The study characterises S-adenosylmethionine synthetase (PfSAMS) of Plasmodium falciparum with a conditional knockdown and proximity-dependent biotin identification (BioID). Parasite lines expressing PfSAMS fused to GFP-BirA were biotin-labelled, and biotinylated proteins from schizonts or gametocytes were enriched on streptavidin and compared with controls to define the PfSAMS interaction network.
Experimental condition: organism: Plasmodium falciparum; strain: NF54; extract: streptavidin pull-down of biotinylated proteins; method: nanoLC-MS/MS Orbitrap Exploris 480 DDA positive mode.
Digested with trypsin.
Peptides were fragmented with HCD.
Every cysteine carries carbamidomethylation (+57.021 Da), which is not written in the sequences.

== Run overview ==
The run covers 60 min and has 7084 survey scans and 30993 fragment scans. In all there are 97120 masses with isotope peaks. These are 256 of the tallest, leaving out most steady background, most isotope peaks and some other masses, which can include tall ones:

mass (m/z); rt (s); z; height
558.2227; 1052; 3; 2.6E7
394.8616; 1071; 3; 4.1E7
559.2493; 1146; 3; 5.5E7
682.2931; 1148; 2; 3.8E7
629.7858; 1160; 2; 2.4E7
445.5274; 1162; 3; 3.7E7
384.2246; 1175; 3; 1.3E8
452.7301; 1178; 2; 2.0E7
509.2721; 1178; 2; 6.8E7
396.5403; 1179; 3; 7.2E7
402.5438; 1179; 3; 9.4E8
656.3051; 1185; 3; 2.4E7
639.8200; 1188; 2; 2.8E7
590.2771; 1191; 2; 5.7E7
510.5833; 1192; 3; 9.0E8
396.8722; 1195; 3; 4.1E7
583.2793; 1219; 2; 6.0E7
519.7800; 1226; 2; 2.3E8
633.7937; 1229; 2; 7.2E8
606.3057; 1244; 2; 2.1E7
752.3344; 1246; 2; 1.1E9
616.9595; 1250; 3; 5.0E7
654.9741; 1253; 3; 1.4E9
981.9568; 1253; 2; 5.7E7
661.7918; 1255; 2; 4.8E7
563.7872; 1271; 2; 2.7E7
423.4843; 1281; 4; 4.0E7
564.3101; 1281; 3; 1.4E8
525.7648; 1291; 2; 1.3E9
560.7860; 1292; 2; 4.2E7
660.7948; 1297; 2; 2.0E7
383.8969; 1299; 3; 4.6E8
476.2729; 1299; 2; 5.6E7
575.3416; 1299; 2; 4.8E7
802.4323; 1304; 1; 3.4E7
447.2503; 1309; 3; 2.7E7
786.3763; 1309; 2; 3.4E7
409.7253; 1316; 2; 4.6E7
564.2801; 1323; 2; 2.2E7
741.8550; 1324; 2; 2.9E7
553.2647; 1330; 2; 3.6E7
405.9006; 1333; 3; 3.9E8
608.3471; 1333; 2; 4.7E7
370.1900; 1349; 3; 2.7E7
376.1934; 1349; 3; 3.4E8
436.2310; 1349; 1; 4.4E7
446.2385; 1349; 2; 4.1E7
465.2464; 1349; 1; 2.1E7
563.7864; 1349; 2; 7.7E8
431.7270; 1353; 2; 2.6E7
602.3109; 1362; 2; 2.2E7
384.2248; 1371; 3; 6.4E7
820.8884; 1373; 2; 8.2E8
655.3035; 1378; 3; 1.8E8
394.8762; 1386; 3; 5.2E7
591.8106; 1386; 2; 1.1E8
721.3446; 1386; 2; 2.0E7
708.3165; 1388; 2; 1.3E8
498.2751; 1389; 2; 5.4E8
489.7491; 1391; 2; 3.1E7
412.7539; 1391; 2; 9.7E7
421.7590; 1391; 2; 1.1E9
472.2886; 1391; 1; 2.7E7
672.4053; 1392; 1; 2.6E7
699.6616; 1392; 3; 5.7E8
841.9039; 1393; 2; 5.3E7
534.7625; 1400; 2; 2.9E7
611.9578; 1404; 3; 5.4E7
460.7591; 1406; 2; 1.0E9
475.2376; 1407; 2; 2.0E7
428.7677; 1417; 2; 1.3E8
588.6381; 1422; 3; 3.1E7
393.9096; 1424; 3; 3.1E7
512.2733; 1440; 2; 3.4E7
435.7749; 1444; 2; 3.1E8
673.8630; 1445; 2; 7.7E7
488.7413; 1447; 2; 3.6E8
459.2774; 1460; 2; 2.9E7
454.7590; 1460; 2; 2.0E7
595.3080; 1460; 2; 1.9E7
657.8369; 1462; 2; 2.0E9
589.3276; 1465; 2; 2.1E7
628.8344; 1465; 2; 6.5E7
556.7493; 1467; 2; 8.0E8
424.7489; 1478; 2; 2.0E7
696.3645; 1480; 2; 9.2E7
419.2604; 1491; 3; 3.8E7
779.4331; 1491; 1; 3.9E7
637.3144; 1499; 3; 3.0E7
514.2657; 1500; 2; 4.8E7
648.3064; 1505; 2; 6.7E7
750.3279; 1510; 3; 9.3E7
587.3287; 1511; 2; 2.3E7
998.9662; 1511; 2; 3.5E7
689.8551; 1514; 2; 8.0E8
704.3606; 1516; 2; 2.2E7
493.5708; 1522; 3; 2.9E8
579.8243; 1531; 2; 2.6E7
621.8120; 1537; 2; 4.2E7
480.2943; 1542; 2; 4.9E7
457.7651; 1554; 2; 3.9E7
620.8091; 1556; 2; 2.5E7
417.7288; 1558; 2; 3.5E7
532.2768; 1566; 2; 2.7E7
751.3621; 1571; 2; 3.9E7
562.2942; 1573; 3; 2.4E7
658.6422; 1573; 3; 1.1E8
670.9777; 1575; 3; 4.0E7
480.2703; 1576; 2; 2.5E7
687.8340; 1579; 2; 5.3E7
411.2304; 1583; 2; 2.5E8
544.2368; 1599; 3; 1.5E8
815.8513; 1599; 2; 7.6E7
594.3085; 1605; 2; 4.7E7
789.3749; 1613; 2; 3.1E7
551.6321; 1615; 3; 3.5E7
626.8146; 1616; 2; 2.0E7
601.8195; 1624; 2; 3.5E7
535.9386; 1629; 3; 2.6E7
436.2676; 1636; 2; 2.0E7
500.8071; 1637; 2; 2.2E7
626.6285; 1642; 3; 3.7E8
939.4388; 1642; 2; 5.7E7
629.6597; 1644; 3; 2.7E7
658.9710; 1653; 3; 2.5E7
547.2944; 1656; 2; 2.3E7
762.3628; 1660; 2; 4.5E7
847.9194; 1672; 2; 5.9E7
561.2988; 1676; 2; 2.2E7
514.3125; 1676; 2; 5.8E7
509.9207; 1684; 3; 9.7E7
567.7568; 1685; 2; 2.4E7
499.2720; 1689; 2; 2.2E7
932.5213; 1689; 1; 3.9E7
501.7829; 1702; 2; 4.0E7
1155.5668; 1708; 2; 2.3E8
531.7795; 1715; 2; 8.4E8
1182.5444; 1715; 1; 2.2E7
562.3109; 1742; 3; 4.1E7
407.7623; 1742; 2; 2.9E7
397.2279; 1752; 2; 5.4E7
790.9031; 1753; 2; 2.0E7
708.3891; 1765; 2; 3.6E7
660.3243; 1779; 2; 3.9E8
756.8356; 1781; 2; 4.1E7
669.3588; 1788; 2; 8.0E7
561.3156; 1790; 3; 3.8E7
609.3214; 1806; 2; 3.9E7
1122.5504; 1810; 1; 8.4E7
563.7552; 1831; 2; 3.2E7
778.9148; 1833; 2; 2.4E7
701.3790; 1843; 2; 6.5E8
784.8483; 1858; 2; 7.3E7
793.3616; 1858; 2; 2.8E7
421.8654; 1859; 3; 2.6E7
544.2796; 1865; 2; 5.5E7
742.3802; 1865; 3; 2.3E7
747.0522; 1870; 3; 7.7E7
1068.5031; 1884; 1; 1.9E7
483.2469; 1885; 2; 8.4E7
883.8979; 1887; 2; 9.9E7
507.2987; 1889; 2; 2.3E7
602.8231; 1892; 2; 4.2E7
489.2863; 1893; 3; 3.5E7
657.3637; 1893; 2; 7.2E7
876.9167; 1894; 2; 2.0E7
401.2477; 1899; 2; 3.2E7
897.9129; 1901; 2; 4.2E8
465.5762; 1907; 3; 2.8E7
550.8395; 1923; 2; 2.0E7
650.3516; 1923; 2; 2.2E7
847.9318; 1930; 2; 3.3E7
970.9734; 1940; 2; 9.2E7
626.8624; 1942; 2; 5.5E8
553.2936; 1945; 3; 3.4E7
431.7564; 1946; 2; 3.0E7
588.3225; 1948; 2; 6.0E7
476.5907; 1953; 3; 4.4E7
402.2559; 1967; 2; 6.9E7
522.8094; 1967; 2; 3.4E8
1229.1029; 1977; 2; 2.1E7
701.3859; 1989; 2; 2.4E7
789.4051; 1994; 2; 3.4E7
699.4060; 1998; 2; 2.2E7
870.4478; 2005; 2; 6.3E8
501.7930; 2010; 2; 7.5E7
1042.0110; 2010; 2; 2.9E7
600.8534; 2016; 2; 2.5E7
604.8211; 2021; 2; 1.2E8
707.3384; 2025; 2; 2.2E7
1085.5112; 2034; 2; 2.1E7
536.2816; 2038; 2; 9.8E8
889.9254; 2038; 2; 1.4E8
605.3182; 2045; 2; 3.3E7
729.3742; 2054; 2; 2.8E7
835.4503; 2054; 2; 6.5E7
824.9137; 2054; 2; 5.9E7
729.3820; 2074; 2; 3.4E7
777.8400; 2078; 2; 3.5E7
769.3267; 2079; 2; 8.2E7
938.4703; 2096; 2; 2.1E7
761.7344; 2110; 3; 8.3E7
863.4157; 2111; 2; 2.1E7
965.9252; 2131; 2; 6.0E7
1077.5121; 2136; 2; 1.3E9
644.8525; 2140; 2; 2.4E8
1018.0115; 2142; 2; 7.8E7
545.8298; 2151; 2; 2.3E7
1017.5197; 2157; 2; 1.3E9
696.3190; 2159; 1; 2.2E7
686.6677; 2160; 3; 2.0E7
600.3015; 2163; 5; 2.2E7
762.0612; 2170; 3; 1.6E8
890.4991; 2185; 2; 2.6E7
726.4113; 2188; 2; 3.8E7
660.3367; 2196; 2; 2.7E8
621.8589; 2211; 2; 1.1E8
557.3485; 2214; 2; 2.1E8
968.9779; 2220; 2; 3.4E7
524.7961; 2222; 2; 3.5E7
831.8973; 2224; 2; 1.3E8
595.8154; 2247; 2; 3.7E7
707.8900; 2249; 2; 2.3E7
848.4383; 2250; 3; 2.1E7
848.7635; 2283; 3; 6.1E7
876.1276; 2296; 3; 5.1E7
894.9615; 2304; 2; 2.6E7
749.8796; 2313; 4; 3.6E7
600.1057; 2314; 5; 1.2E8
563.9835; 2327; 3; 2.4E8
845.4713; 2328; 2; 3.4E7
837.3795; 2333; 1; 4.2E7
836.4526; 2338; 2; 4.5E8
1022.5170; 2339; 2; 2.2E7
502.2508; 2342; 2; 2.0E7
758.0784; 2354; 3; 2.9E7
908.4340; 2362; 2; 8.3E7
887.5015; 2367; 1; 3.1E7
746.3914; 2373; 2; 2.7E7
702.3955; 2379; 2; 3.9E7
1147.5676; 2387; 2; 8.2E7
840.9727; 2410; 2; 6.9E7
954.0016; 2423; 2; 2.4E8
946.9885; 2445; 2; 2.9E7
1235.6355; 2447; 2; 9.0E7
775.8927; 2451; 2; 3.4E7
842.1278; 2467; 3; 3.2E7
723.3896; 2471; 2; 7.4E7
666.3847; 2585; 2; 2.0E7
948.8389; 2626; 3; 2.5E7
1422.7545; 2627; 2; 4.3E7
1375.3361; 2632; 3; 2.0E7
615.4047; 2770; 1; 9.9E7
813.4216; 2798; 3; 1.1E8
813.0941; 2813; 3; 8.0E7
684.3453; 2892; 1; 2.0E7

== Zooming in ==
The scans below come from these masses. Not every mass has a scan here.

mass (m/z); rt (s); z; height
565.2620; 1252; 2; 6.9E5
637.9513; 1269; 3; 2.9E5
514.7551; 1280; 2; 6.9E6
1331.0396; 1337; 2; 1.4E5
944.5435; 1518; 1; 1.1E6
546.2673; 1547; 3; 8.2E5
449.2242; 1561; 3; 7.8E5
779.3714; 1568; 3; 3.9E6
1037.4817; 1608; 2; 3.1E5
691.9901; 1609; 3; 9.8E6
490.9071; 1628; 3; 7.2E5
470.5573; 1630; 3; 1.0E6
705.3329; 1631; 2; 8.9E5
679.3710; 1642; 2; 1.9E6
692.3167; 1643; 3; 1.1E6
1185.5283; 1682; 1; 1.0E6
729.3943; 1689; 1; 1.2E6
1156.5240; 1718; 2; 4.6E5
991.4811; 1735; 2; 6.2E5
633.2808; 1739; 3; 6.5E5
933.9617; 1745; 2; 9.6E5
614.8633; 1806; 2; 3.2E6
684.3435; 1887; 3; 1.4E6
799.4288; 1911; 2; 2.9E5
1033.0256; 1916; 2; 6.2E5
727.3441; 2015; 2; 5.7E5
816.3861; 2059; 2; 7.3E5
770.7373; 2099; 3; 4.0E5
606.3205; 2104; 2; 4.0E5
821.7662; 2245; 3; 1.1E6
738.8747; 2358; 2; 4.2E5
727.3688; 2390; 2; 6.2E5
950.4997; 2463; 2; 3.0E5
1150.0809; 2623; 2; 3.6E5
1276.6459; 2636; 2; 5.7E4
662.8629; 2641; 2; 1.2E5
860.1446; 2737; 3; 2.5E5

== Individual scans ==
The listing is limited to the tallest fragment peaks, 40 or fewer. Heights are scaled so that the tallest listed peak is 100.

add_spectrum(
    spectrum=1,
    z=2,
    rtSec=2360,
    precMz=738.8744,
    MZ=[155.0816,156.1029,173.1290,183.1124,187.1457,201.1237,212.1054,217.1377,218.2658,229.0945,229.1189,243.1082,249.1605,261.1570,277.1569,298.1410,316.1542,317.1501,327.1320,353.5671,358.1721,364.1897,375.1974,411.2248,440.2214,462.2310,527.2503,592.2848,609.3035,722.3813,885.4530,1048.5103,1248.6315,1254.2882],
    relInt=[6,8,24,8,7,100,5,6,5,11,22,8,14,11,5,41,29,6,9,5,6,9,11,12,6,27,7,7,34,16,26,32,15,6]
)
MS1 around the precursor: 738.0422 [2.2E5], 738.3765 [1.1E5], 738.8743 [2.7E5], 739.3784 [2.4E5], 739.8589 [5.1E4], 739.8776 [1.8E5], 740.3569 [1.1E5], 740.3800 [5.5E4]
Annotated peaks: 261.1570 y2 +NK; 375.1974 y3 +N; 462.2310 y4 +S; 609.3035 y5 +F; 722.3813 y6 +I; 885.4530 y7 +Y; 1048.5103 y8 +Y; 1248.6315 y10 +SL; 229.1189 b2 +DI; 316.1542 b3 +S; 358.1721 y3-NH3; 298.1410 b3-H2O; 411.2248 b4-H2O; 201.1237 a2; 229.0945 internal NN; 249.1605 internal LY-CO; 277.1569 internal LY; 364.1897 internal SLY; 440.2214 internal LYY; 527.2503 internal SLYY
Best match: DISLYYIFSNNK - confident, 99%

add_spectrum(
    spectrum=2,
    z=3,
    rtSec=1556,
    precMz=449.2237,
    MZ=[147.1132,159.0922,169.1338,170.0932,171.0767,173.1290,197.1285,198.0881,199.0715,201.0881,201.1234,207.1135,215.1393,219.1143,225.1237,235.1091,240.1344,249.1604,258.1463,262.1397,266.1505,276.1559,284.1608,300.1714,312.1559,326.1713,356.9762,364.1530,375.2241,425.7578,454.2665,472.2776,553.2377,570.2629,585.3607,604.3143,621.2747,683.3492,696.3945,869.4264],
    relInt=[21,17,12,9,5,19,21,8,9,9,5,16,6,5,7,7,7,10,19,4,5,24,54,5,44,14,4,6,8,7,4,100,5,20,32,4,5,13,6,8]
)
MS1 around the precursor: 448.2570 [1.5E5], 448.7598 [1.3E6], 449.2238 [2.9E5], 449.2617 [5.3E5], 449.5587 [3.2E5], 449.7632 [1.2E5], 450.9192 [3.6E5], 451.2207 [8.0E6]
Annotated peaks: 147.1132 y1 +K; 262.1397 y2 +D; 570.2629 y5 +GNH; 683.3492 y6 +I; 869.4264 y7 +W; 235.1091 b2 +YA; 364.1530 b3 +E; 553.2377 y5-NH3; 207.1135 a2; 159.0922 imm. W
Best match: YAELWIGNHDK - confident, 99%

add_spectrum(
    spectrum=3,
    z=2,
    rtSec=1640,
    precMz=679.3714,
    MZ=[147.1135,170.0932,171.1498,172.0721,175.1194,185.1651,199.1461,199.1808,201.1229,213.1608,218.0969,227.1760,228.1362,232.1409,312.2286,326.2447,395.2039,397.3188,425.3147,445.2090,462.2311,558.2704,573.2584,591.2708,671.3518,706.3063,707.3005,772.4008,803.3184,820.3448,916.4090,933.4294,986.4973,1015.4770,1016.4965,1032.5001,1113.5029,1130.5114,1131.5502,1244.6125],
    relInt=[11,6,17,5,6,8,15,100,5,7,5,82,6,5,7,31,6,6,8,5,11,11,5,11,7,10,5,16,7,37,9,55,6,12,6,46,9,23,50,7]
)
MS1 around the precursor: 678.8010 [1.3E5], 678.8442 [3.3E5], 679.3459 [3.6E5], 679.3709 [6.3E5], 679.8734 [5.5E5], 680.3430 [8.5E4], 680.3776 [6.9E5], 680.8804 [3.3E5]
Annotated peaks: 147.1135 y1 +K; 462.2311 y4 +NNS; 591.2708 y5 +E; 706.3063 y6 +D; 820.3448 y7 +N; 933.4294 y8 +L; 1032.5001 y9 +V; 227.1760 b2 +LI; 326.2447 b3 +V; 425.3147 b4 +V; 445.2090 y4-NH3; 573.2584 y5-H2O; 803.3184 y7-NH3; 916.4090 y8-NH3; 1015.4770 y9-NH3; 199.1808 a2; 397.3188 a4; 171.1498 internal VV-CO; 185.1651 internal IV-CO; 199.1461 internal VV; 213.1608 internal IV; 228.1362 internal LN; 312.2286 internal IVV
Best match: LIVVLNDENNSK - confident, 99%

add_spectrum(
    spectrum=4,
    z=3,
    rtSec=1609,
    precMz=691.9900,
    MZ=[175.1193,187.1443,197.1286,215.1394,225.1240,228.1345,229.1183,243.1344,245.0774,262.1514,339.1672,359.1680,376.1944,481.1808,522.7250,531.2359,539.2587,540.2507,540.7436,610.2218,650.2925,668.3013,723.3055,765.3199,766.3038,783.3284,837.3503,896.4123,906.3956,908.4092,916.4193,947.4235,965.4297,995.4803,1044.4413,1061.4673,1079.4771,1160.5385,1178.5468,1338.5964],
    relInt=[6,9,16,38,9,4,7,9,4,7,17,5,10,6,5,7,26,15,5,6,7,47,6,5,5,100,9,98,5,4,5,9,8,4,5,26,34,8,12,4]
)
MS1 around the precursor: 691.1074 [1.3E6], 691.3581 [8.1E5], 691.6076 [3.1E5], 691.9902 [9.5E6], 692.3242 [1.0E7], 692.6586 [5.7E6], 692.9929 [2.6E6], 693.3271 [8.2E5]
Annotated peaks: 175.1193 y1 +R; 262.1514 y2 +S; 376.1944 y3 +N; 539.2587 y4 +Y; 668.3013 y5 +E; 783.3284 y6 +D; 896.4123 y7 +L; 995.4803 y8 +V; 1338.5964 y11 +DNN; 916.4193 y15^2; 243.1344 b2 +EL; 965.4297 b8; 1079.4771 b9 +N; 1178.5468 b10 +V; 359.1680 y3-NH3; 650.2925 y5-H2O; 765.3199 y6-H2O; 766.3038 y6-NH3; 225.1240 b2-H2O; 339.1672 b3-H2O; 947.4235 b8-H2O; 1061.4673 b9-H2O; 531.2359 b9-H2O^2; 1160.5385 b10-H2O; 215.1394 a2; 228.1345 internal LN; 229.1183 internal LD; 245.0774 internal DE; 481.1808 internal HDNN
Best match: ELNLEHDNNVLDEYNSR - confident, 99%

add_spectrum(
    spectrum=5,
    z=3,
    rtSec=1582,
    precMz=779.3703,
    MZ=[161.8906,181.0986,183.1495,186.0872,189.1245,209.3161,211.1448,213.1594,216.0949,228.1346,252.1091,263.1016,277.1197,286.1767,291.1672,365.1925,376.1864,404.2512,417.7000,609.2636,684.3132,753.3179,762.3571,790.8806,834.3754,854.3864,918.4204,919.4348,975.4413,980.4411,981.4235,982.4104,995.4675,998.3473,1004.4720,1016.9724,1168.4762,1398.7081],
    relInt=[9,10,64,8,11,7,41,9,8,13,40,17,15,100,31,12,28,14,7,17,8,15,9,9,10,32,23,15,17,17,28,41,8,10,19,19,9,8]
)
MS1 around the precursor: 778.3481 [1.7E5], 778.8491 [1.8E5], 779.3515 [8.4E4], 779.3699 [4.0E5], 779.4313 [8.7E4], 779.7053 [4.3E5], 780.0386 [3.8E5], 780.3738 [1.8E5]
Annotated peaks: no ion series assigned
Best match: unassigned

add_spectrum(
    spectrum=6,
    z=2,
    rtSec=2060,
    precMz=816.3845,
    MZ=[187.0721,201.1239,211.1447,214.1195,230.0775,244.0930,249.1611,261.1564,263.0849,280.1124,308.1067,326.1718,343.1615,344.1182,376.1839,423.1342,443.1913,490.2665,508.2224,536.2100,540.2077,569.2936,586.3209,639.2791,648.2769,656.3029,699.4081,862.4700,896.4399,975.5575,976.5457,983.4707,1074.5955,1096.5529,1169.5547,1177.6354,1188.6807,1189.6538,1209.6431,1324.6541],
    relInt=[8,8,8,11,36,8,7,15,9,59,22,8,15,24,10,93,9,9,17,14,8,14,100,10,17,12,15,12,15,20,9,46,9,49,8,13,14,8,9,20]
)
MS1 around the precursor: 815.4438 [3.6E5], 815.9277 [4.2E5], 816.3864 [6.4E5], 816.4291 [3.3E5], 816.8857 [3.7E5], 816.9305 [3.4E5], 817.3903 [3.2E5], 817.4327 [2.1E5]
Annotated peaks: 896.4399 y7; 983.4707 y8 +S; 1096.5529 y9 +L; 1209.6431 y10 +I; 1324.6541 y11 +D; 308.1067 b2 +CF; 423.1342 b3 +D; 280.1124 a2; 201.1239 internal LS; 244.0930 internal EN
Best match: CFDILSTENEYIK - probable, 90%
Probably mixed in: DNNVNVIYIPLDNK, charge 2, m/z 815.93; its peaks: 230.0775 b2; 261.1564 y2; 344.1182 b3; 376.1839 y3; 443.1913 b4; 586.3209 y5; 656.3029 b6; 699.4081 y6; 862.4700 y7; 975.5575 y8

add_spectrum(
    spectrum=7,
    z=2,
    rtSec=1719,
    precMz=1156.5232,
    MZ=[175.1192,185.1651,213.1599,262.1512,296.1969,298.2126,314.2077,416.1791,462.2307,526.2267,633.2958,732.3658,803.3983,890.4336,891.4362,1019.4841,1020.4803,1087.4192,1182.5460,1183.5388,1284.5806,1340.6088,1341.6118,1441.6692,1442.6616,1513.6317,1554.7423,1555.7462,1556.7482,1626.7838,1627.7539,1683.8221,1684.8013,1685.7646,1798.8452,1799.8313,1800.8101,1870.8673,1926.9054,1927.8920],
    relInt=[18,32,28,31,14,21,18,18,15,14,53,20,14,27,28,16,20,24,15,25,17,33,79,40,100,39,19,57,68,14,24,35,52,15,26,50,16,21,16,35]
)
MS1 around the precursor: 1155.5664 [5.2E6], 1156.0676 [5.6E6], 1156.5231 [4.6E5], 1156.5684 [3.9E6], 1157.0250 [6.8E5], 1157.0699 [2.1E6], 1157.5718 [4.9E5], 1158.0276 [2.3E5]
Annotated peaks: 175.1192 y1 +R; 1087.4192 y9; 1513.6317 y13; 298.2126 b3 +AIL
Best match: AILINCNPETVSTDYDESDR - possible, 60%

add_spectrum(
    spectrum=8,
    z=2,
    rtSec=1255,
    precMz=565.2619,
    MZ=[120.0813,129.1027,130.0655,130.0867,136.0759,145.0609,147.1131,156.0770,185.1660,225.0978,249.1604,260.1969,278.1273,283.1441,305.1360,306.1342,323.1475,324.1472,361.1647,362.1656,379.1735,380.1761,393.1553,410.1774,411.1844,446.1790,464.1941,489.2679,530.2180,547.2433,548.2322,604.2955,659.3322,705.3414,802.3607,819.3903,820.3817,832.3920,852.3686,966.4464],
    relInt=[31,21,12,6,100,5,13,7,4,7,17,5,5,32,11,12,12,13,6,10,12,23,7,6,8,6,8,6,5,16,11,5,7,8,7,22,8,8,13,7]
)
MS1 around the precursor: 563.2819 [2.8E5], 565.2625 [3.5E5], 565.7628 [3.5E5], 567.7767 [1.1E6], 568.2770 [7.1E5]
Annotated peaks: 147.1131 y1 +K; 260.1969 y2 +L; 489.2679 y4 +DN; 604.2955 y5 +D; 705.3414 y6 +T; 819.3903 y7 +N; 966.4464 y8 +F; 129.1027 y1-H2O; 130.0867 y1-NH3; 802.3607 y7-NH3; 283.1441 a2; 120.0813 imm. F; 136.0759 imm. Y
Best match: YFNTDDNLK - confident, 99%

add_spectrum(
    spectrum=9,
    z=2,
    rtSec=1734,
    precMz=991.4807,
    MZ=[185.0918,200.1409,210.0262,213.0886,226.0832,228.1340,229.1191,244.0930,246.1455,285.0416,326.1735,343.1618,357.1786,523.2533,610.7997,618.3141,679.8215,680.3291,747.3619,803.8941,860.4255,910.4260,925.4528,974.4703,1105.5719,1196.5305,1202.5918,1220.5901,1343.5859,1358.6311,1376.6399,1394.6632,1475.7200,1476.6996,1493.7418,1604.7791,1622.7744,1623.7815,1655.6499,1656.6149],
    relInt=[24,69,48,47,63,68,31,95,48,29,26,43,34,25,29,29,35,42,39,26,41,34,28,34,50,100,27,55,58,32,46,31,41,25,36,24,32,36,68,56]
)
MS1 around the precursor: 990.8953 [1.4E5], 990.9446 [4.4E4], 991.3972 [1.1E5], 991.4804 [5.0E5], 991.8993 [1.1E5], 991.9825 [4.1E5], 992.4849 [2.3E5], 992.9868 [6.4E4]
Annotated peaks: 246.1455 y2 +LN; 244.0930 b2 +EN; 1105.5719 b10; 1220.5901 b11 +D; 610.7997 b11^2; 1394.6632 b13 +SS; 1493.7418 b14 +V; 747.3619 b14^2; 1622.7744 b15 +E; 925.4528 b17^2 +NL; 228.1340 y2-H2O; 229.1191 y2-NH3; 343.1618 y3-NH3; 1623.7815 y15-H2O; 226.0832 b2-H2O; 523.2533 b5-H2O; 860.4255 b8-H2O; 974.4703 b9-H2O; 1202.5918 b11-H2O; 1376.6399 b13-H2O; 1475.7200 b14-H2O; 1476.6996 b14-NH3; 1604.7791 b15-H2O; 357.1786 internal ENL
Best match: ENPTVHSLNIDSSVENLN - probable, 90%

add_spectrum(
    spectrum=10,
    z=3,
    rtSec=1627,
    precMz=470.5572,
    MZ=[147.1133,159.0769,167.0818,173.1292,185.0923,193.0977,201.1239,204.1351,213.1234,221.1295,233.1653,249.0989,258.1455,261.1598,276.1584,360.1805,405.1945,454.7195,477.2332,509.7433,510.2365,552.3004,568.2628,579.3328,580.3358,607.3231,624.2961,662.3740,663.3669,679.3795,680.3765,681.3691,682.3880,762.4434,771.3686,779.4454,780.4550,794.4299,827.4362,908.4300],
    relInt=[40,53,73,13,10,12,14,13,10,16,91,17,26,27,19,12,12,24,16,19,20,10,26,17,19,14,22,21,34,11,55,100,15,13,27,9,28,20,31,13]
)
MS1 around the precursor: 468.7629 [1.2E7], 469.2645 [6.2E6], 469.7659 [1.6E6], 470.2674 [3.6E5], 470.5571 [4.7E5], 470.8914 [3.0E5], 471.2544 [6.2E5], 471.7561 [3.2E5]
Annotated peaks: 147.1133 y1 +K; 276.1584 y2 +E; 477.2332 y4 +SN; 624.2961 y5 +F; 771.3686 y6 +F; 908.4300 y7 +H; 454.7195 y7^2; 258.1455 y2-H2O; 509.7433 y8-H2O^2; 510.2365 y8-NH3^2
Best match: EMLQHFFSNEK - confident, 99%

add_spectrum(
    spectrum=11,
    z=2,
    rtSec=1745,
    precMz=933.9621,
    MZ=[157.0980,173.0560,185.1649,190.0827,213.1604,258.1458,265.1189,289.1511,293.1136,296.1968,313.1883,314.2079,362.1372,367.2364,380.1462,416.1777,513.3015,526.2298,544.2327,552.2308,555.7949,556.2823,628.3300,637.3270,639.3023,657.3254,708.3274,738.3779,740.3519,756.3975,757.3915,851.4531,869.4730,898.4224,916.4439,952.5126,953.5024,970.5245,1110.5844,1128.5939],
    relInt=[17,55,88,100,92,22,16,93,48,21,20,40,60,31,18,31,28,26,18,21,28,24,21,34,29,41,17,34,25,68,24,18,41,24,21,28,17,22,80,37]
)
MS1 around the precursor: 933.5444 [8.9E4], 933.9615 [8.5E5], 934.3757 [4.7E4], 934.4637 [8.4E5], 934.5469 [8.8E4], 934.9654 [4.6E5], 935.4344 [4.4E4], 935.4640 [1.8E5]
Annotated peaks: no ion series assigned
Best match: unassigned

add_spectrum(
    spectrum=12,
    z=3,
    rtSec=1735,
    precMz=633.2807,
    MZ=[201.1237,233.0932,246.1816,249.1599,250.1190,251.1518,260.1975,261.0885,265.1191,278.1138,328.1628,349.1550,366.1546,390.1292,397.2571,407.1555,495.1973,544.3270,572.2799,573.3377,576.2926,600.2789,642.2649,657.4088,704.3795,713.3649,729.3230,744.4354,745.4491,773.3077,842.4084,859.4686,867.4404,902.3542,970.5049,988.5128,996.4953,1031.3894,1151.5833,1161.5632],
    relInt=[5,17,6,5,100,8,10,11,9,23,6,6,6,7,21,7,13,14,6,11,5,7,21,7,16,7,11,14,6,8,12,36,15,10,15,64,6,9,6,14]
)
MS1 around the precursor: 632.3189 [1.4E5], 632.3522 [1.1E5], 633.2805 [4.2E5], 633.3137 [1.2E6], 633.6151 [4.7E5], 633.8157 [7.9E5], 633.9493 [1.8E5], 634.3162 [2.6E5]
Annotated peaks: 246.1816 y2 +VK; 573.3377 y5 +NNV; 704.3795 y6 +M; 867.4404 y7 +Y; 996.4953 y8 +E; 366.1546 b3 +NNH; 495.1973 b4 +E; 642.2649 b5 +F; 773.3077 b6 +M; 902.3542 b7 +E; 1031.3894 b8 +E; 328.1628 internal NNV
Best match: NNHEFMEEYMNNVVK - confident, 99%

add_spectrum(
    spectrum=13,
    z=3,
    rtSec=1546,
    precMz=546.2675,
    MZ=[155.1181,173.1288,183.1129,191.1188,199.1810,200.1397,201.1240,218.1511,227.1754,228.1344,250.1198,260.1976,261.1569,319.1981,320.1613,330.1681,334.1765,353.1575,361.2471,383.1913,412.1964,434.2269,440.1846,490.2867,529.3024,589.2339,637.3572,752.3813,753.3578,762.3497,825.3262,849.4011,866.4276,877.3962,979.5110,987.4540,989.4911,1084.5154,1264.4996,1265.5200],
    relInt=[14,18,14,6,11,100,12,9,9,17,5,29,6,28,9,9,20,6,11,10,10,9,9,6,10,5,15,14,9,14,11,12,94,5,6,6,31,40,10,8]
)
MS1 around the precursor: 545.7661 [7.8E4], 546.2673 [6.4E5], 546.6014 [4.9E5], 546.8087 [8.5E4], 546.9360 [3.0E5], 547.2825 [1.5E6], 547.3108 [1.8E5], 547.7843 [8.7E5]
Annotated peaks: 260.1976 y2 +IK; 987.4540 y8; 1084.5154 y9 +P; 762.3497 y13^2; 201.1240 b2 +IS; 183.1129 b2-H2O; 173.1288 a2; 353.1575 internal SQH
Best match: ISSQHPGFMNYDIK - probable, 90%

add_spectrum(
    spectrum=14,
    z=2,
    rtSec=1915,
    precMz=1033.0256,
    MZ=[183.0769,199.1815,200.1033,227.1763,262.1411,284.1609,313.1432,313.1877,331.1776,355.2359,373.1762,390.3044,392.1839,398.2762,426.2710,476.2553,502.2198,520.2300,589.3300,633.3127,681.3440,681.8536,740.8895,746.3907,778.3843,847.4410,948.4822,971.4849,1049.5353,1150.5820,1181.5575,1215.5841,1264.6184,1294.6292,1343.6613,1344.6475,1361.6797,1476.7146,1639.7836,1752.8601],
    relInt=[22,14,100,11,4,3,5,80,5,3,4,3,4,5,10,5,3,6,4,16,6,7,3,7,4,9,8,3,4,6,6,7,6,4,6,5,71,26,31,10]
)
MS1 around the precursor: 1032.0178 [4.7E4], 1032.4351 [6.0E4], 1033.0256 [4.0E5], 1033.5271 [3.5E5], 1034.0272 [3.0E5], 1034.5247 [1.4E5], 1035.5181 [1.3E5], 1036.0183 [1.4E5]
Annotated peaks: 262.1411 y2 +DK; 520.2300 y4 +EE; 633.3127 y5 +L; 746.3907 y6 +I; 847.4410 y7 +T; 948.4822 y8 +T; 1049.5353 y9 +T; 1150.5820 y10 +T; 1264.6184 y11 +N; 1361.6797 y12 +P; 681.3440 y12^2; 1476.7146 y13 +D; 1639.7836 y14 +Y; 1752.8601 y15 +I; 200.1033 b2 +AQ; 313.1877 b3 +I; 426.2710 b4 +I; 589.3300 b5 +Y; 373.1762 y3-H2O; 502.2198 y4-H2O; 1343.6613 y12-H2O; 1344.6475 y12-NH3; 183.0769 b2-NH3; 398.2762 a4; 199.1815 internal II-CO; 227.1763 internal II; 355.2359 internal QII; 392.1839 internal IYD
Best match: AQIIYDPNTTTTILEEDK - confident, 99%

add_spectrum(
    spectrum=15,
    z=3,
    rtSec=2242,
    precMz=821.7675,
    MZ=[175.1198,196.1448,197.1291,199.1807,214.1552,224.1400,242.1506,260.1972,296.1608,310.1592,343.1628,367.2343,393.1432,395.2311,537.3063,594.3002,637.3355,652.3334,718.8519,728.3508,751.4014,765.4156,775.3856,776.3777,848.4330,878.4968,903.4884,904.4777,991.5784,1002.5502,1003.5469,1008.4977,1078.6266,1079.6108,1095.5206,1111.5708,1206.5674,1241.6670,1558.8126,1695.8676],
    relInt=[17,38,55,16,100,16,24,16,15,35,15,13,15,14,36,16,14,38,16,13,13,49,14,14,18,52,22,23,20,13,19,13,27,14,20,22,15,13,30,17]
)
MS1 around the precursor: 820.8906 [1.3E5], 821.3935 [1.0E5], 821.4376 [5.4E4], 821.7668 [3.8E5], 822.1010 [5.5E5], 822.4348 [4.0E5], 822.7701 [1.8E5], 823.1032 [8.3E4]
Annotated peaks: 260.1972 y2 +IK; 537.3063 y4 +NY; 652.3334 y5 +D; 765.4156 y6 +I; 878.4968 y7 +L; 991.5784 y8 +L; 1078.6266 y9 +S; 1241.6670 y10 +Y; 1558.8126 y13 +SET; 1695.8676 y14 +H; 848.4330 y14^2; 1111.5708 y19^2; 242.1506 b2 +QI; 224.1400 b2-H2O; 296.1608 b3-NH3; 395.2311 b4-NH3; 637.3355 b6-H2O; 751.4014 b7-NH3; 728.3508 b13-NH3^2; 214.1552 a2; 343.1628 internal VEN; 393.1432 internal DNY
Best match: QIAVENIHSETYSLLIDNYIK - confident, 99%

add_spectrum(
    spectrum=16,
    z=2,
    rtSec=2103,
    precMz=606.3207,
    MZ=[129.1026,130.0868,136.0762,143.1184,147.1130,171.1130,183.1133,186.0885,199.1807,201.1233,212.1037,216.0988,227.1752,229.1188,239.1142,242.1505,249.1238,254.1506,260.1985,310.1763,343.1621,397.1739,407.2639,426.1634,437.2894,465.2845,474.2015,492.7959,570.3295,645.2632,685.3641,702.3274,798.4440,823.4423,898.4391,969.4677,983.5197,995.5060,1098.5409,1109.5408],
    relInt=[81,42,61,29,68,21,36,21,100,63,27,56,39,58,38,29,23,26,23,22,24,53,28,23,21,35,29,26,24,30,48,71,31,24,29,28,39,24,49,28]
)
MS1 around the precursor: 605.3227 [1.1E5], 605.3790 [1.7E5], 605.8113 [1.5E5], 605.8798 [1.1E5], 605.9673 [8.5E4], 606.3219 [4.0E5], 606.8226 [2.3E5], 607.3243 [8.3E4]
Annotated peaks: 147.1130 y1 +K; 260.1985 y2 +I; 407.2639 y3 +F; 570.3295 y4 +Y; 685.3641 y5 +D; 798.4440 y6 +I; 983.5197 y8 +NA; 1098.5409 y9 +D; 229.1188 b2 +LD; 343.1621 b3 +N; 129.1026 y1-H2O; 130.0868 y1-NH3; 397.1739 b4-NH3; 201.1233 a2; 426.1634 internal DYF; 136.0762 imm. Y
Best match: LDNAIDYFIK - confident, 99%

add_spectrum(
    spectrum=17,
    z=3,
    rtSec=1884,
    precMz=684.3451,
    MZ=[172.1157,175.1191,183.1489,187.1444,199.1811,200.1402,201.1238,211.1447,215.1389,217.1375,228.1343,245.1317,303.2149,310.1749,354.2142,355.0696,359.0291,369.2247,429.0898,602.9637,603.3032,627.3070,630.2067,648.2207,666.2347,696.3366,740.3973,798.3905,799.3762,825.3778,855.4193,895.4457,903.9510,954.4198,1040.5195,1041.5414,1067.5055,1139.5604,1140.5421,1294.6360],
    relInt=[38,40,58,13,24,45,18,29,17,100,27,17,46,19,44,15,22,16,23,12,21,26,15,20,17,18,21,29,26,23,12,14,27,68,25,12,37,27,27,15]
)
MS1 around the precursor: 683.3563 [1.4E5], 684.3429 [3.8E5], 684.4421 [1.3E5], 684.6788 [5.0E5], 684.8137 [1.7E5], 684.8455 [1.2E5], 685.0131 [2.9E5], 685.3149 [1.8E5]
Annotated peaks: 175.1191 y1 +R; 303.2149 y2 +K; 696.3366 y5 +DYD; 825.3778 y6 +E; 954.4198 y7 +E; 1067.5055 y8 +I; 1294.6360 y10 +NL; 855.4193 y14^2; 903.9510 y15^2 +P; 245.1317 b2 +ML; 895.4457 y15-NH3^2; 217.1375 a2
Best match: MLPLSNTNLIEEDYDKR - confident, 99%

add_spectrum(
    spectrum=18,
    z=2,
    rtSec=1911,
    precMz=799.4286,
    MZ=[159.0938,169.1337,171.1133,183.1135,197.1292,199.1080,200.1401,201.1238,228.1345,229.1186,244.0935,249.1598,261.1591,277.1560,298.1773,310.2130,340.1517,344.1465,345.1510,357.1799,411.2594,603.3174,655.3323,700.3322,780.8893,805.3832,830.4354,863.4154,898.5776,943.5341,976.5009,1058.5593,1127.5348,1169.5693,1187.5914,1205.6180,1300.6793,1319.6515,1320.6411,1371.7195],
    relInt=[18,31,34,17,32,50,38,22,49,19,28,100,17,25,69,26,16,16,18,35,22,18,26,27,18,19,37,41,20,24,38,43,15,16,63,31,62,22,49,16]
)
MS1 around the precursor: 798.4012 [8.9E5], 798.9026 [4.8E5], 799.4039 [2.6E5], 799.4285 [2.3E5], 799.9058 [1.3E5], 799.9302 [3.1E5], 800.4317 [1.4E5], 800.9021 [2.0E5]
Annotated peaks: 603.3174 y5; 830.4354 y7 +NI; 943.5341 y8 +I; 1058.5593 y9 +D; 1187.5914 y10 +E; 1300.6793 y11 +L; 199.1080 b2 +TP; 298.1773 b3 +V; 411.2594 b4 +L; 655.3323 b6 +ED; 1169.5693 y10-H2O; 1320.6411 b12-H2O; 171.1133 a2; 169.1337 internal PV-CO; 197.1292 internal PV; 200.1401 internal IN-CO; 201.1238 internal DI-CO; 228.1345 internal IN; 229.1186 internal DI; 310.2130 internal PVL
Best match: TPVLEDININDNIK - confident, 99%

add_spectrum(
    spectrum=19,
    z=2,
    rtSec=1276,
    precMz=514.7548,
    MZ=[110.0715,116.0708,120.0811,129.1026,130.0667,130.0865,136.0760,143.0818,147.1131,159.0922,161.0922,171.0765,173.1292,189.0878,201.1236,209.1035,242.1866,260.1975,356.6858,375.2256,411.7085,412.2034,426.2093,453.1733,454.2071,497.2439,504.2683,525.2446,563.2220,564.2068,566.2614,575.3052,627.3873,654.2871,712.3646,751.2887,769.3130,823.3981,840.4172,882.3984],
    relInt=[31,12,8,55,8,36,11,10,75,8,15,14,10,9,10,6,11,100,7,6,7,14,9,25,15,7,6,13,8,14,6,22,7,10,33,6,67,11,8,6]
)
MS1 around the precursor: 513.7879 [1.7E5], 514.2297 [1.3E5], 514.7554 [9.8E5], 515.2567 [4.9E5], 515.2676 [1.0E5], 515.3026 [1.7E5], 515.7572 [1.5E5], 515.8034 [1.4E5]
Annotated peaks: 147.1131 y1 +K; 260.1975 y2 +I; 375.2256 y3 +D; 504.2683 y4 +E; 575.3052 y5 +A; 712.3646 y6 +H; 356.6858 y6^2; 840.4172 y7 +Q; 189.0878 b2 +ST; 454.2071 b4 +QH; 525.2446 b5 +A; 654.2871 b6 +E; 769.3130 b7 +D; 882.3984 b8 +I; 129.1026 y1-H2O; 130.0865 y1-NH3; 242.1866 y2-H2O; 823.3981 y7-NH3; 411.7085 y7-H2O^2; 412.2034 y7-NH3^2; 171.0765 b2-H2O; 161.0922 a2; 426.2093 a4; 209.1035 internal HA; 453.1733 internal HAED; 110.0715 imm. H
Best match: STQHAEDIK - confident, 99%

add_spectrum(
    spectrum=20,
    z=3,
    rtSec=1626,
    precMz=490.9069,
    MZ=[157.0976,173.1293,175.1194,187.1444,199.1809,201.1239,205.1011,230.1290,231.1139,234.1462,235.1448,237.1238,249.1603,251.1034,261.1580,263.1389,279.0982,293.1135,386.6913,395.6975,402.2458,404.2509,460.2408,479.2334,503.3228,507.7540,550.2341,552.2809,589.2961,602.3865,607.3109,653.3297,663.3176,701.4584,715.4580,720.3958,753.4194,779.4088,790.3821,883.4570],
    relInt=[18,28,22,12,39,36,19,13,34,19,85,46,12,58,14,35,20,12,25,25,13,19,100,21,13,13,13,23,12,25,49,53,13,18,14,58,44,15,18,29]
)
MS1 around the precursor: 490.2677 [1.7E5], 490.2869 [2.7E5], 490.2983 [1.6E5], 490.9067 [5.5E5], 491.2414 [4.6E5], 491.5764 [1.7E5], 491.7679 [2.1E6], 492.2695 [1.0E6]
Annotated peaks: 175.1194 y1 +R; 552.2809 y4 +FTE; 653.3297 y5 +T; 790.3821 y6 +H; 395.6975 y6^2; 386.6913 y6-H2O^2; 507.7540 y8-H2O^2; 589.2961 y9-H2O^2; 550.2341 b4-H2O; 663.3176 b5-H2O
Best match: QFYELHTFTER - probable, 90%
Probably mixed in: DYVVVSGLK, charge 2, m/z 490.28; its peaks: 279.0982 b2; 404.2509 y4; 503.3228 y5; 602.3865 y6; 701.4584 y7

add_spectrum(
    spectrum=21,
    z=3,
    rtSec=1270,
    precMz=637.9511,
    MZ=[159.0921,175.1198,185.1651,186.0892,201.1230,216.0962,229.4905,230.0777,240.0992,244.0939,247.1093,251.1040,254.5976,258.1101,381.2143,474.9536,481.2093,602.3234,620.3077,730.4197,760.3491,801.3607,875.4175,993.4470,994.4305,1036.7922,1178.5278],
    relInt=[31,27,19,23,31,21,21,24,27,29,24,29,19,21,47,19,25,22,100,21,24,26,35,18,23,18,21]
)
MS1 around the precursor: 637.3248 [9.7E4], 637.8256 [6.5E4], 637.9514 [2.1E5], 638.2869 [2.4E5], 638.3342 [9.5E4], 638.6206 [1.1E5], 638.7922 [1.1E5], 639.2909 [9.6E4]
Annotated peaks: no ion series assigned
Best match: none found

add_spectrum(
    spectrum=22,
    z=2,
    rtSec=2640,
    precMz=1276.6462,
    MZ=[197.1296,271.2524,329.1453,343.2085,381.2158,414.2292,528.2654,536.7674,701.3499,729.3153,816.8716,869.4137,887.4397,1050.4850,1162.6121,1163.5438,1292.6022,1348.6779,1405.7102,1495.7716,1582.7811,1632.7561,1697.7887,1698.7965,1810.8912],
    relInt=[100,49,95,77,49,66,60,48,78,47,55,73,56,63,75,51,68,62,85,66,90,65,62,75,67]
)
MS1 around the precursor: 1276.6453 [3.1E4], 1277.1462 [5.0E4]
Annotated peaks: 343.2085 y3 +APR; 1162.6121 y10; 1348.6779 y12 +AD; 1582.7811 y14 +SF; 1810.8912 y16 +ID; 197.1296 b2-H2O; 528.2654 internal PVTTE
Best match: TLPVTTEIDSFADIDYSLVEAPR - probable, 90%

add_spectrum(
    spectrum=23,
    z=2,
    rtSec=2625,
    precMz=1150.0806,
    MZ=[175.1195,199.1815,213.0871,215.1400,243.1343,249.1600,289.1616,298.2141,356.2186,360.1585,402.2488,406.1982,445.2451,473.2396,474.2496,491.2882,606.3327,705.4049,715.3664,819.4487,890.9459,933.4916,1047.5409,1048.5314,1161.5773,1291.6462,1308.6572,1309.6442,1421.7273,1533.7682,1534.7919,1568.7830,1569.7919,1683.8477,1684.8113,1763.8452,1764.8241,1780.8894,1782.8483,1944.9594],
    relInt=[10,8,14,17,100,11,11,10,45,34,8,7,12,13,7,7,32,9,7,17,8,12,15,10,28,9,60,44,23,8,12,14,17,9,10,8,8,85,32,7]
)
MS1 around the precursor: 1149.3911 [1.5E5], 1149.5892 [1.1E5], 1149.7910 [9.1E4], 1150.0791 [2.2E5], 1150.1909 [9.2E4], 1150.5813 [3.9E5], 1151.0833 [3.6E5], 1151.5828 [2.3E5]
Annotated peaks: 175.1195 y1 +R; 289.1616 y2 +N; 402.2488 y3 +I; 606.3327 y5 +GF; 705.4049 y6 +V; 819.4487 y7 +N; 933.4916 y8 +N; 1047.5409 y9 +N; 1161.5773 y10 +N; 1308.6572 y11 +F; 1421.7273 y12 +I; 1568.7830 y13 +F; 1683.8477 y14 +D; 1780.8894 y15 +P; 890.9459 y15^2; 243.1343 b2 +LE; 356.2186 b3 +I; 1763.8452 y15-NH3; 215.1400 a2; 213.0871 internal PD; 360.1585 internal PDF; 406.1982 internal EIY; 473.2396 internal PDFI; 1569.7919 y13 M+1
Best match: LEIYPDFIFNNNNVGFINR - confident, 99%

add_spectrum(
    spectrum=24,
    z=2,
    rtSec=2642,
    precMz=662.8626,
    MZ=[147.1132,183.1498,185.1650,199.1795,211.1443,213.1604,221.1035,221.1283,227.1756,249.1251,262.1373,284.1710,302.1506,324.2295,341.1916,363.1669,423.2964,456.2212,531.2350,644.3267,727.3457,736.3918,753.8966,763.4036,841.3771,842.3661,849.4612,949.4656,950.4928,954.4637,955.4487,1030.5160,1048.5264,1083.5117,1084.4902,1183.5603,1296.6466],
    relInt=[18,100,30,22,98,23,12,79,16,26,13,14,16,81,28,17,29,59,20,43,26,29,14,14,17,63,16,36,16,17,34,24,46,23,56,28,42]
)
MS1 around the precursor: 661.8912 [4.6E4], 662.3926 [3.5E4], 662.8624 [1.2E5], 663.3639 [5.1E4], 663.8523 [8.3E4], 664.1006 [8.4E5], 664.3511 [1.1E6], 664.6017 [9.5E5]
Annotated peaks: 147.1132 y1 +K; 262.1373 y2 +D; 849.4612 y7; 249.1251 b2 +TF; 363.1669 b3 +N; 736.3918 b6 +LLF; 950.4928 b8 +DV; 221.1283 a2
Best match: TFNLLFDVIDK - confident, 99%

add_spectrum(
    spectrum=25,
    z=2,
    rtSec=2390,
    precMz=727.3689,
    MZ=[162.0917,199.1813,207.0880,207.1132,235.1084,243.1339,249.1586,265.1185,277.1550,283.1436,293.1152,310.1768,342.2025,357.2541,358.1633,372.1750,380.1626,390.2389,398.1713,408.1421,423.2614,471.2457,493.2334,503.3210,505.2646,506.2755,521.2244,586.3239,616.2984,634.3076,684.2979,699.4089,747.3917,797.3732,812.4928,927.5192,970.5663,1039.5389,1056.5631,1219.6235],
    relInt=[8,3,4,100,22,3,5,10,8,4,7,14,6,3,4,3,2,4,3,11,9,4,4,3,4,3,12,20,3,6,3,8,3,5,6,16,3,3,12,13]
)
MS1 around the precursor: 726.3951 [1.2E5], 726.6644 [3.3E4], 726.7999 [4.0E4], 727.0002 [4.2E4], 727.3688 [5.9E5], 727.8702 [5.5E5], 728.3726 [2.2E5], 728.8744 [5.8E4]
Annotated peaks: 310.1768 y2 +YK; 423.2614 y3 +L; 586.3239 y4 +Y; 699.4089 y5 +I; 812.4928 y6 +L; 927.5192 y7 +D; 1056.5631 y8 +E; 1219.6235 y9 +Y; 235.1084 b2 +SF; 398.1713 b3 +Y; 1039.5389 y8-NH3; 380.1626 b3-H2O; 207.1132 a2; 249.1586 internal IY-CO; 265.1185 internal YE-CO; 277.1550 internal IY; 293.1152 internal YE; 342.2025 internal DLI; 358.1633 internal EDL; 390.2389 internal LIY; 408.1421 internal YED; 471.2457 internal EDLI; 503.3210 internal LIYL; 505.2646 internal DLIY; 521.2244 internal YEDL
Best match: SFYEDLIYLYK - confident, 99%

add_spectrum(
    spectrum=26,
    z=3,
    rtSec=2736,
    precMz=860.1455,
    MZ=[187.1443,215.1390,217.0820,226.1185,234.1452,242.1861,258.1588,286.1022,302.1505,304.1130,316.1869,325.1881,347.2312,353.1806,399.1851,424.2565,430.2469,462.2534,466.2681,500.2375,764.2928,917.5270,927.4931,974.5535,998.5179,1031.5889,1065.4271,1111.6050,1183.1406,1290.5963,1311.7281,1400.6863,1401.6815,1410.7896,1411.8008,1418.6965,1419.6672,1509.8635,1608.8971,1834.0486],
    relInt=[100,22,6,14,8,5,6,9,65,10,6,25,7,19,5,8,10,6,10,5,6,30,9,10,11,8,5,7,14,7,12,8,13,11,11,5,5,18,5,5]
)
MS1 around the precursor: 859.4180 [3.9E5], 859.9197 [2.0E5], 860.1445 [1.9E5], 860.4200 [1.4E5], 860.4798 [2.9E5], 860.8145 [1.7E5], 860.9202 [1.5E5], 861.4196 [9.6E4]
Annotated peaks: 234.1452 y2 +SK; 347.2312 y3 +I; 462.2534 y4 +D; 927.4931 y8; 998.5179 y9 +A; 1111.6050 y10 +L; 1311.7281 y12 +SL; 1410.7896 y13 +V; 1509.8635 y14 +V; 1834.0486 y17 +PQV; 917.5270 y17^2; 974.5535 y18^2 +N; 215.1390 b2 +TI; 316.1869 b3 +T; 500.2375 b5-H2O; 187.1443 a2; 217.0820 internal TD; 226.1185 internal PQ; 286.1022 internal TDS-H2O; 304.1130 internal TDS; 325.1881 internal INP; 424.2565 internal PQVV; 1411.8008 y13 M+1
Best match: TITDSINPQVVVSLLAHQSIDISK - confident, 99%

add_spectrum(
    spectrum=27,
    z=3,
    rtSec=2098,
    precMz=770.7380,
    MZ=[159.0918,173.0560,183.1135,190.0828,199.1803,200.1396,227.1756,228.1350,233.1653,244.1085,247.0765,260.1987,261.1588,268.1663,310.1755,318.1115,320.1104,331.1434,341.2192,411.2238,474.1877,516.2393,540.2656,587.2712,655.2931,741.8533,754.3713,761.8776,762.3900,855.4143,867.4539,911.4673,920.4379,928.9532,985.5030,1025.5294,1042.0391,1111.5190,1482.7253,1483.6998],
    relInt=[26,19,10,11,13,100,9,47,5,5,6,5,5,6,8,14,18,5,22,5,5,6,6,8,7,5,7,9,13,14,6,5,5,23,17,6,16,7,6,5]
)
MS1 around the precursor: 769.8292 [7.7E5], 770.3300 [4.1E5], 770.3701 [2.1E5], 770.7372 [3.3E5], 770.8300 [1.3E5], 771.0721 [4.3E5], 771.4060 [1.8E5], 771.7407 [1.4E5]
Annotated peaks: 310.1755 y2 +YK; 411.2238 y3 +T; 540.2656 y4 +E; 655.2931 y5 +D; 754.3713 y6 +V; 867.4539 y7 +I; 1111.5190 y9 +DE; 1482.7253 y12 +NEK; 741.8533 y12^2; 855.4143 y15^2 +GGI; 928.9532 y16^2 +F; 985.5030 y17^2 +I; 1042.0391 y18^2 +I; 228.1350 b2 +NI; 341.2192 b3 +I; 920.4379 y16-NH3^2; 200.1396 a2; 199.1803 internal II-CO; 227.1756 internal II; 233.1653 internal IF-CO; 261.1588 internal IF
Best match: NIIIFGGINEKDEIVDETYK - confident, 99%

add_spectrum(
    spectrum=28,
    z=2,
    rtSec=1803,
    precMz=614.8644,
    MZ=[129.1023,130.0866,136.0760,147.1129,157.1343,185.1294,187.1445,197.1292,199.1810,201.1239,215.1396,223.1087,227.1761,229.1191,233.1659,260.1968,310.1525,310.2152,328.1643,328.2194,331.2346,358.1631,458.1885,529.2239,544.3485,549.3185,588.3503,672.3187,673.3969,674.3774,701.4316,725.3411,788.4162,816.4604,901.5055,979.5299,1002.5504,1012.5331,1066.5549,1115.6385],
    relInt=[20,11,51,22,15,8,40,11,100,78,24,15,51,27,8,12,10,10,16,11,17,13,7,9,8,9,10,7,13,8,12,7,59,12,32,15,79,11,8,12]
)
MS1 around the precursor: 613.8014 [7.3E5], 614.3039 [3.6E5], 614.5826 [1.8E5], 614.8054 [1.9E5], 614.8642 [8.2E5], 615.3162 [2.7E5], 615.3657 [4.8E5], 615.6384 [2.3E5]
Annotated peaks: 147.1129 y1 +K; 260.1968 y2 +I; 331.2346 y3 +A; 544.3485 y5 +NV; 673.3969 y6 +E; 788.4162 y7 +D; 901.5055 y8 +I; 1002.5504 y9 +T; 1115.6385 y10 +L; 227.1761 b2 +IL; 328.2194 b3 +T; 129.1023 y1-H2O; 130.0866 y1-NH3; 549.3185 y10-H2O^2; 310.2152 b3-H2O; 199.1810 a2; 157.1343 internal AI-CO; 185.1294 internal AI; 187.1445 internal LT-CO; 197.1292 internal LT-H2O; 201.1239 internal ID-CO; 215.1396 internal LT; 229.1191 internal ID; 358.1631 internal IDE; 458.1885 internal DENV
Best match: ILTIDENVAIK - confident, 99%

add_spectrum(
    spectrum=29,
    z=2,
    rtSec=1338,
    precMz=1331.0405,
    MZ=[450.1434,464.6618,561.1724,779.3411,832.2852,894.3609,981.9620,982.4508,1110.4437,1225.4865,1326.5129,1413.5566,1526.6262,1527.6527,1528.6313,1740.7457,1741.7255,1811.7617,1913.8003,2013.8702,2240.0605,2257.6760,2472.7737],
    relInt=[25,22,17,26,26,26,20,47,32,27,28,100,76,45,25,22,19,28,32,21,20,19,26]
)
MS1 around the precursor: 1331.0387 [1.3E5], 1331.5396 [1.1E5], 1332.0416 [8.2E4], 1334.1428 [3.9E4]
Annotated peaks: 779.3411 y7; 894.3609 y8 +D; 1110.4437 y10 +TD; 1225.4865 y11 +D; 1326.5129 y12 +T; 1413.5566 y13 +S; 1526.6262 y14 +L; 1740.7457 y16 +DV; 1811.7617 y17 +A; 2013.8702 y19 +TT; 561.1724 b5; 832.2852 b8-H2O
Best match: SDDDQSTTADVLSTDTDDSETDAEK - probable, 90%

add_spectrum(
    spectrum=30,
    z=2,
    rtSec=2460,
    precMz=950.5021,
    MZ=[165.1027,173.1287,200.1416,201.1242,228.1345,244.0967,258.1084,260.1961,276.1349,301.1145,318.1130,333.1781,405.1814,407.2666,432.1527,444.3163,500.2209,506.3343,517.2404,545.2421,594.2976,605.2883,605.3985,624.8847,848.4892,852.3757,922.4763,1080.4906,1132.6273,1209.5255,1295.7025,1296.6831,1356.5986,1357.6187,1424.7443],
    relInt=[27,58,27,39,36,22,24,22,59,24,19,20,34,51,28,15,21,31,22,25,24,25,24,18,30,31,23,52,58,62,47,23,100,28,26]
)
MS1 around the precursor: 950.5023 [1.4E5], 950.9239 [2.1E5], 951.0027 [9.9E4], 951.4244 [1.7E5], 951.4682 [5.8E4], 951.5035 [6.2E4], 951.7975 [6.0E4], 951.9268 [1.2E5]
Annotated peaks: 260.1961 y2 +IK; 407.2666 y3 +F; 506.3343 y4 +V; 605.3985 y5 +V; 848.4892 y7 +QD; 1132.6273 y10 +GNI; 1295.7025 y11 +Y; 1424.7443 y12 +E; 201.1242 b2 +SI; 605.2883 b5 +FQE; 173.1287 a2
Best match: SIFQEYGNIQDVVFIK - confident, 99%
Probably mixed in: MGENIFEEVEENFGEK, charge 2, m/z 950.92; its peaks: 318.1130 b3; 333.1781 y3; 432.1527 b4; 545.2421 b5; 852.3757 y7; 1080.4906 y9; 1209.5255 y10; 1356.5986 y11

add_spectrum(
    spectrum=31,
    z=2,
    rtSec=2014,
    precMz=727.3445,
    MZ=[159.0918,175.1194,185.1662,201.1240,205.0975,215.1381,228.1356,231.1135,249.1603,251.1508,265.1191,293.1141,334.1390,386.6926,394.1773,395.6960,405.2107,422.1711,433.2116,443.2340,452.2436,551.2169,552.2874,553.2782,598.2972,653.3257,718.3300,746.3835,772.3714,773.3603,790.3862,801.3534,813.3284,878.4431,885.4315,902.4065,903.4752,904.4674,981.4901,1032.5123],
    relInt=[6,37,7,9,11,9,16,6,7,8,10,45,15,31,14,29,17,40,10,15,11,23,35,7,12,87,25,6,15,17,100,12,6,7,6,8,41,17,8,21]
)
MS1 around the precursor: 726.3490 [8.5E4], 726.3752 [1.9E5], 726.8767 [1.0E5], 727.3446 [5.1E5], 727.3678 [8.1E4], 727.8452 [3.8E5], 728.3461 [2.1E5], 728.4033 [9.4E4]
Relative to scan 20, this peptide measures about 17.02 Da lighter. Recurring here: scan 20's y1, y5, y6 and y6^2.
Annotated peaks: 175.1194 y1 +R; 405.2107 y3 +TE; 653.3257 y5 +TF; 790.3862 y6 +H; 395.6960 y6^2; 903.4752 y7 +L; 452.2436 y7^2; 1032.5123 y8 +E; 598.2972 y9^2 +Y; 422.1711 b3 +(-17.03)-QFY; 551.2169 b4 +E; 801.3534 b6 +LH; 902.4065 b7 +T; 772.3714 y6-H2O; 773.3603 y6-NH3; 386.6926 y6-H2O^2; 443.2340 y7-H2O^2; 231.1135 a2; 394.1773 a3; 718.3300 precursor-H2O^2; 251.1508 internal LH; 265.1191 internal YE-CO; 293.1141 internal YE
Best match: (-17.03)-QFYELHTFTER - confident, 99%

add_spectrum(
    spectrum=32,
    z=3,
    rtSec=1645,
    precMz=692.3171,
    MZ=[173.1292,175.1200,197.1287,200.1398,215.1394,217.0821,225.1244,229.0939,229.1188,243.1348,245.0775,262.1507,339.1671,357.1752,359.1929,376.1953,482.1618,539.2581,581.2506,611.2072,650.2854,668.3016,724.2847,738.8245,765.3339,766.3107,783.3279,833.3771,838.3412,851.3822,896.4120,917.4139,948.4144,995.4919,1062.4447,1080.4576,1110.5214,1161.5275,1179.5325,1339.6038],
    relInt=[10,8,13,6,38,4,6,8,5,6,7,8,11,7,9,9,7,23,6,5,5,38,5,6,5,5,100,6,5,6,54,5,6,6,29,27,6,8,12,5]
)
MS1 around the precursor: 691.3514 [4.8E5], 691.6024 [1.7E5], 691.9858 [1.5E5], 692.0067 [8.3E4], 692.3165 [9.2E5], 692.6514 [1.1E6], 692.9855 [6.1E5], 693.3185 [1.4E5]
Against scan 4, the neutral mass is about 0.98 Da heavier. Recurring here: that scan's y1, y2, y3, y4, y5, y6, y7 and y8. Shifted by that mass: that scan's b9 to 1080.4576, b10 to 1179.5325.
Annotated peaks: 175.1200 y1 +R; 262.1507 y2 +S; 376.1953 y3 +N; 539.2581 y4 +Y; 668.3016 y5 +E; 783.3279 y6 +D; 896.4120 y7 +L; 995.4919 y8 +V; 1110.5214 y9 +N(+0.98); 738.8245 y12^2 +HDN; 243.1348 b2 +EL; 357.1752 b3 +N; 851.3822 b7; 1080.4576 b9 +NN(+0.98); 1179.5325 b10 +V; 650.2854 y5-H2O; 766.3107 y6-NH3; 225.1244 b2-H2O; 339.1671 b3-H2O; 833.3771 b7-H2O; 948.4144 b8-NH3; 1062.4447 b9-H2O; 1161.5275 b10-H2O; 215.1394 a2; 217.0821 internal DE-CO; 229.1188 internal LD; 245.0775 internal DE; 482.1618 internal HDNN(+0.98)
Best match: ELNLEHDNN(+0.98)VLDEYNSR - possible, 50% / ELNLEHDN(+0.98)NVLDEYNSR - possible, 50%

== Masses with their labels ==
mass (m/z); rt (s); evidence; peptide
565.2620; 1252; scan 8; YFNTDDNLK
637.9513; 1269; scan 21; unknown
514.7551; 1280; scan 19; STQHAEDIK
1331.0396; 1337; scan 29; SDDDQSTTADVLSTDTDDSETDAEK
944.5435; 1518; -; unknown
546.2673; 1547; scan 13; ISSQHPGFMNYDIK
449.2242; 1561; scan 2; YAELWIGNHDK
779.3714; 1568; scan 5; unknown
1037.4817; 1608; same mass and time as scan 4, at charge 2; ELNLEHDNNVLDEYNSR
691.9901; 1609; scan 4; ELNLEHDNNVLDEYNSR
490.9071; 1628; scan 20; QFYELHTFTER
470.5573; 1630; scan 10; EMLQHFFSNEK
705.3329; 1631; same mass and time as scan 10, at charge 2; EMLQHFFSNEK
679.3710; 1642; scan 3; LIVVLNDENNSK
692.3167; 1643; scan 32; ELNLEHDNN(+0.98)VLDEYNSR (site uncertain)
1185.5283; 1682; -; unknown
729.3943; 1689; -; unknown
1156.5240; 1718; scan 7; AILINCNPETVSTDYDESDR (uncertain)
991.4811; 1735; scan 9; ENPTVHSLNIDSSVENLN
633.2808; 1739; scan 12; NNHEFMEEYMNNVVK
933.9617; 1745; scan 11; unknown
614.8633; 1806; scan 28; ILTIDENVAIK
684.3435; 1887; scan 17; MLPLSNTNLIEEDYDKR
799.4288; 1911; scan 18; TPVLEDININDNIK
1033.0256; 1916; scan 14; AQIIYDPNTTTTILEEDK
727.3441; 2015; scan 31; (-17.03)-QFYELHTFTER
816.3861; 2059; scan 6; CFDILSTENEYIK
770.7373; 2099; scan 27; NIIIFGGINEKDEIVDETYK
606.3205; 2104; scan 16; LDNAIDYFIK
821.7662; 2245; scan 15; QIAVENIHSETYSLLIDNYIK
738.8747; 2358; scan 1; DISLYYIFSNNK
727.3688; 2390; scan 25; SFYEDLIYLYK
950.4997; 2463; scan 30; SIFQEYGNIQDVVFIK
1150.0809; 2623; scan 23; LEIYPDFIFNNNNVGFINR
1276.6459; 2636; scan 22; TLPVTTEIDSFADIDYSLVEAPR
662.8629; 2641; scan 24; TFNLLFDVIDK
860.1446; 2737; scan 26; TITDSINPQVVVSLLAHQSIDISK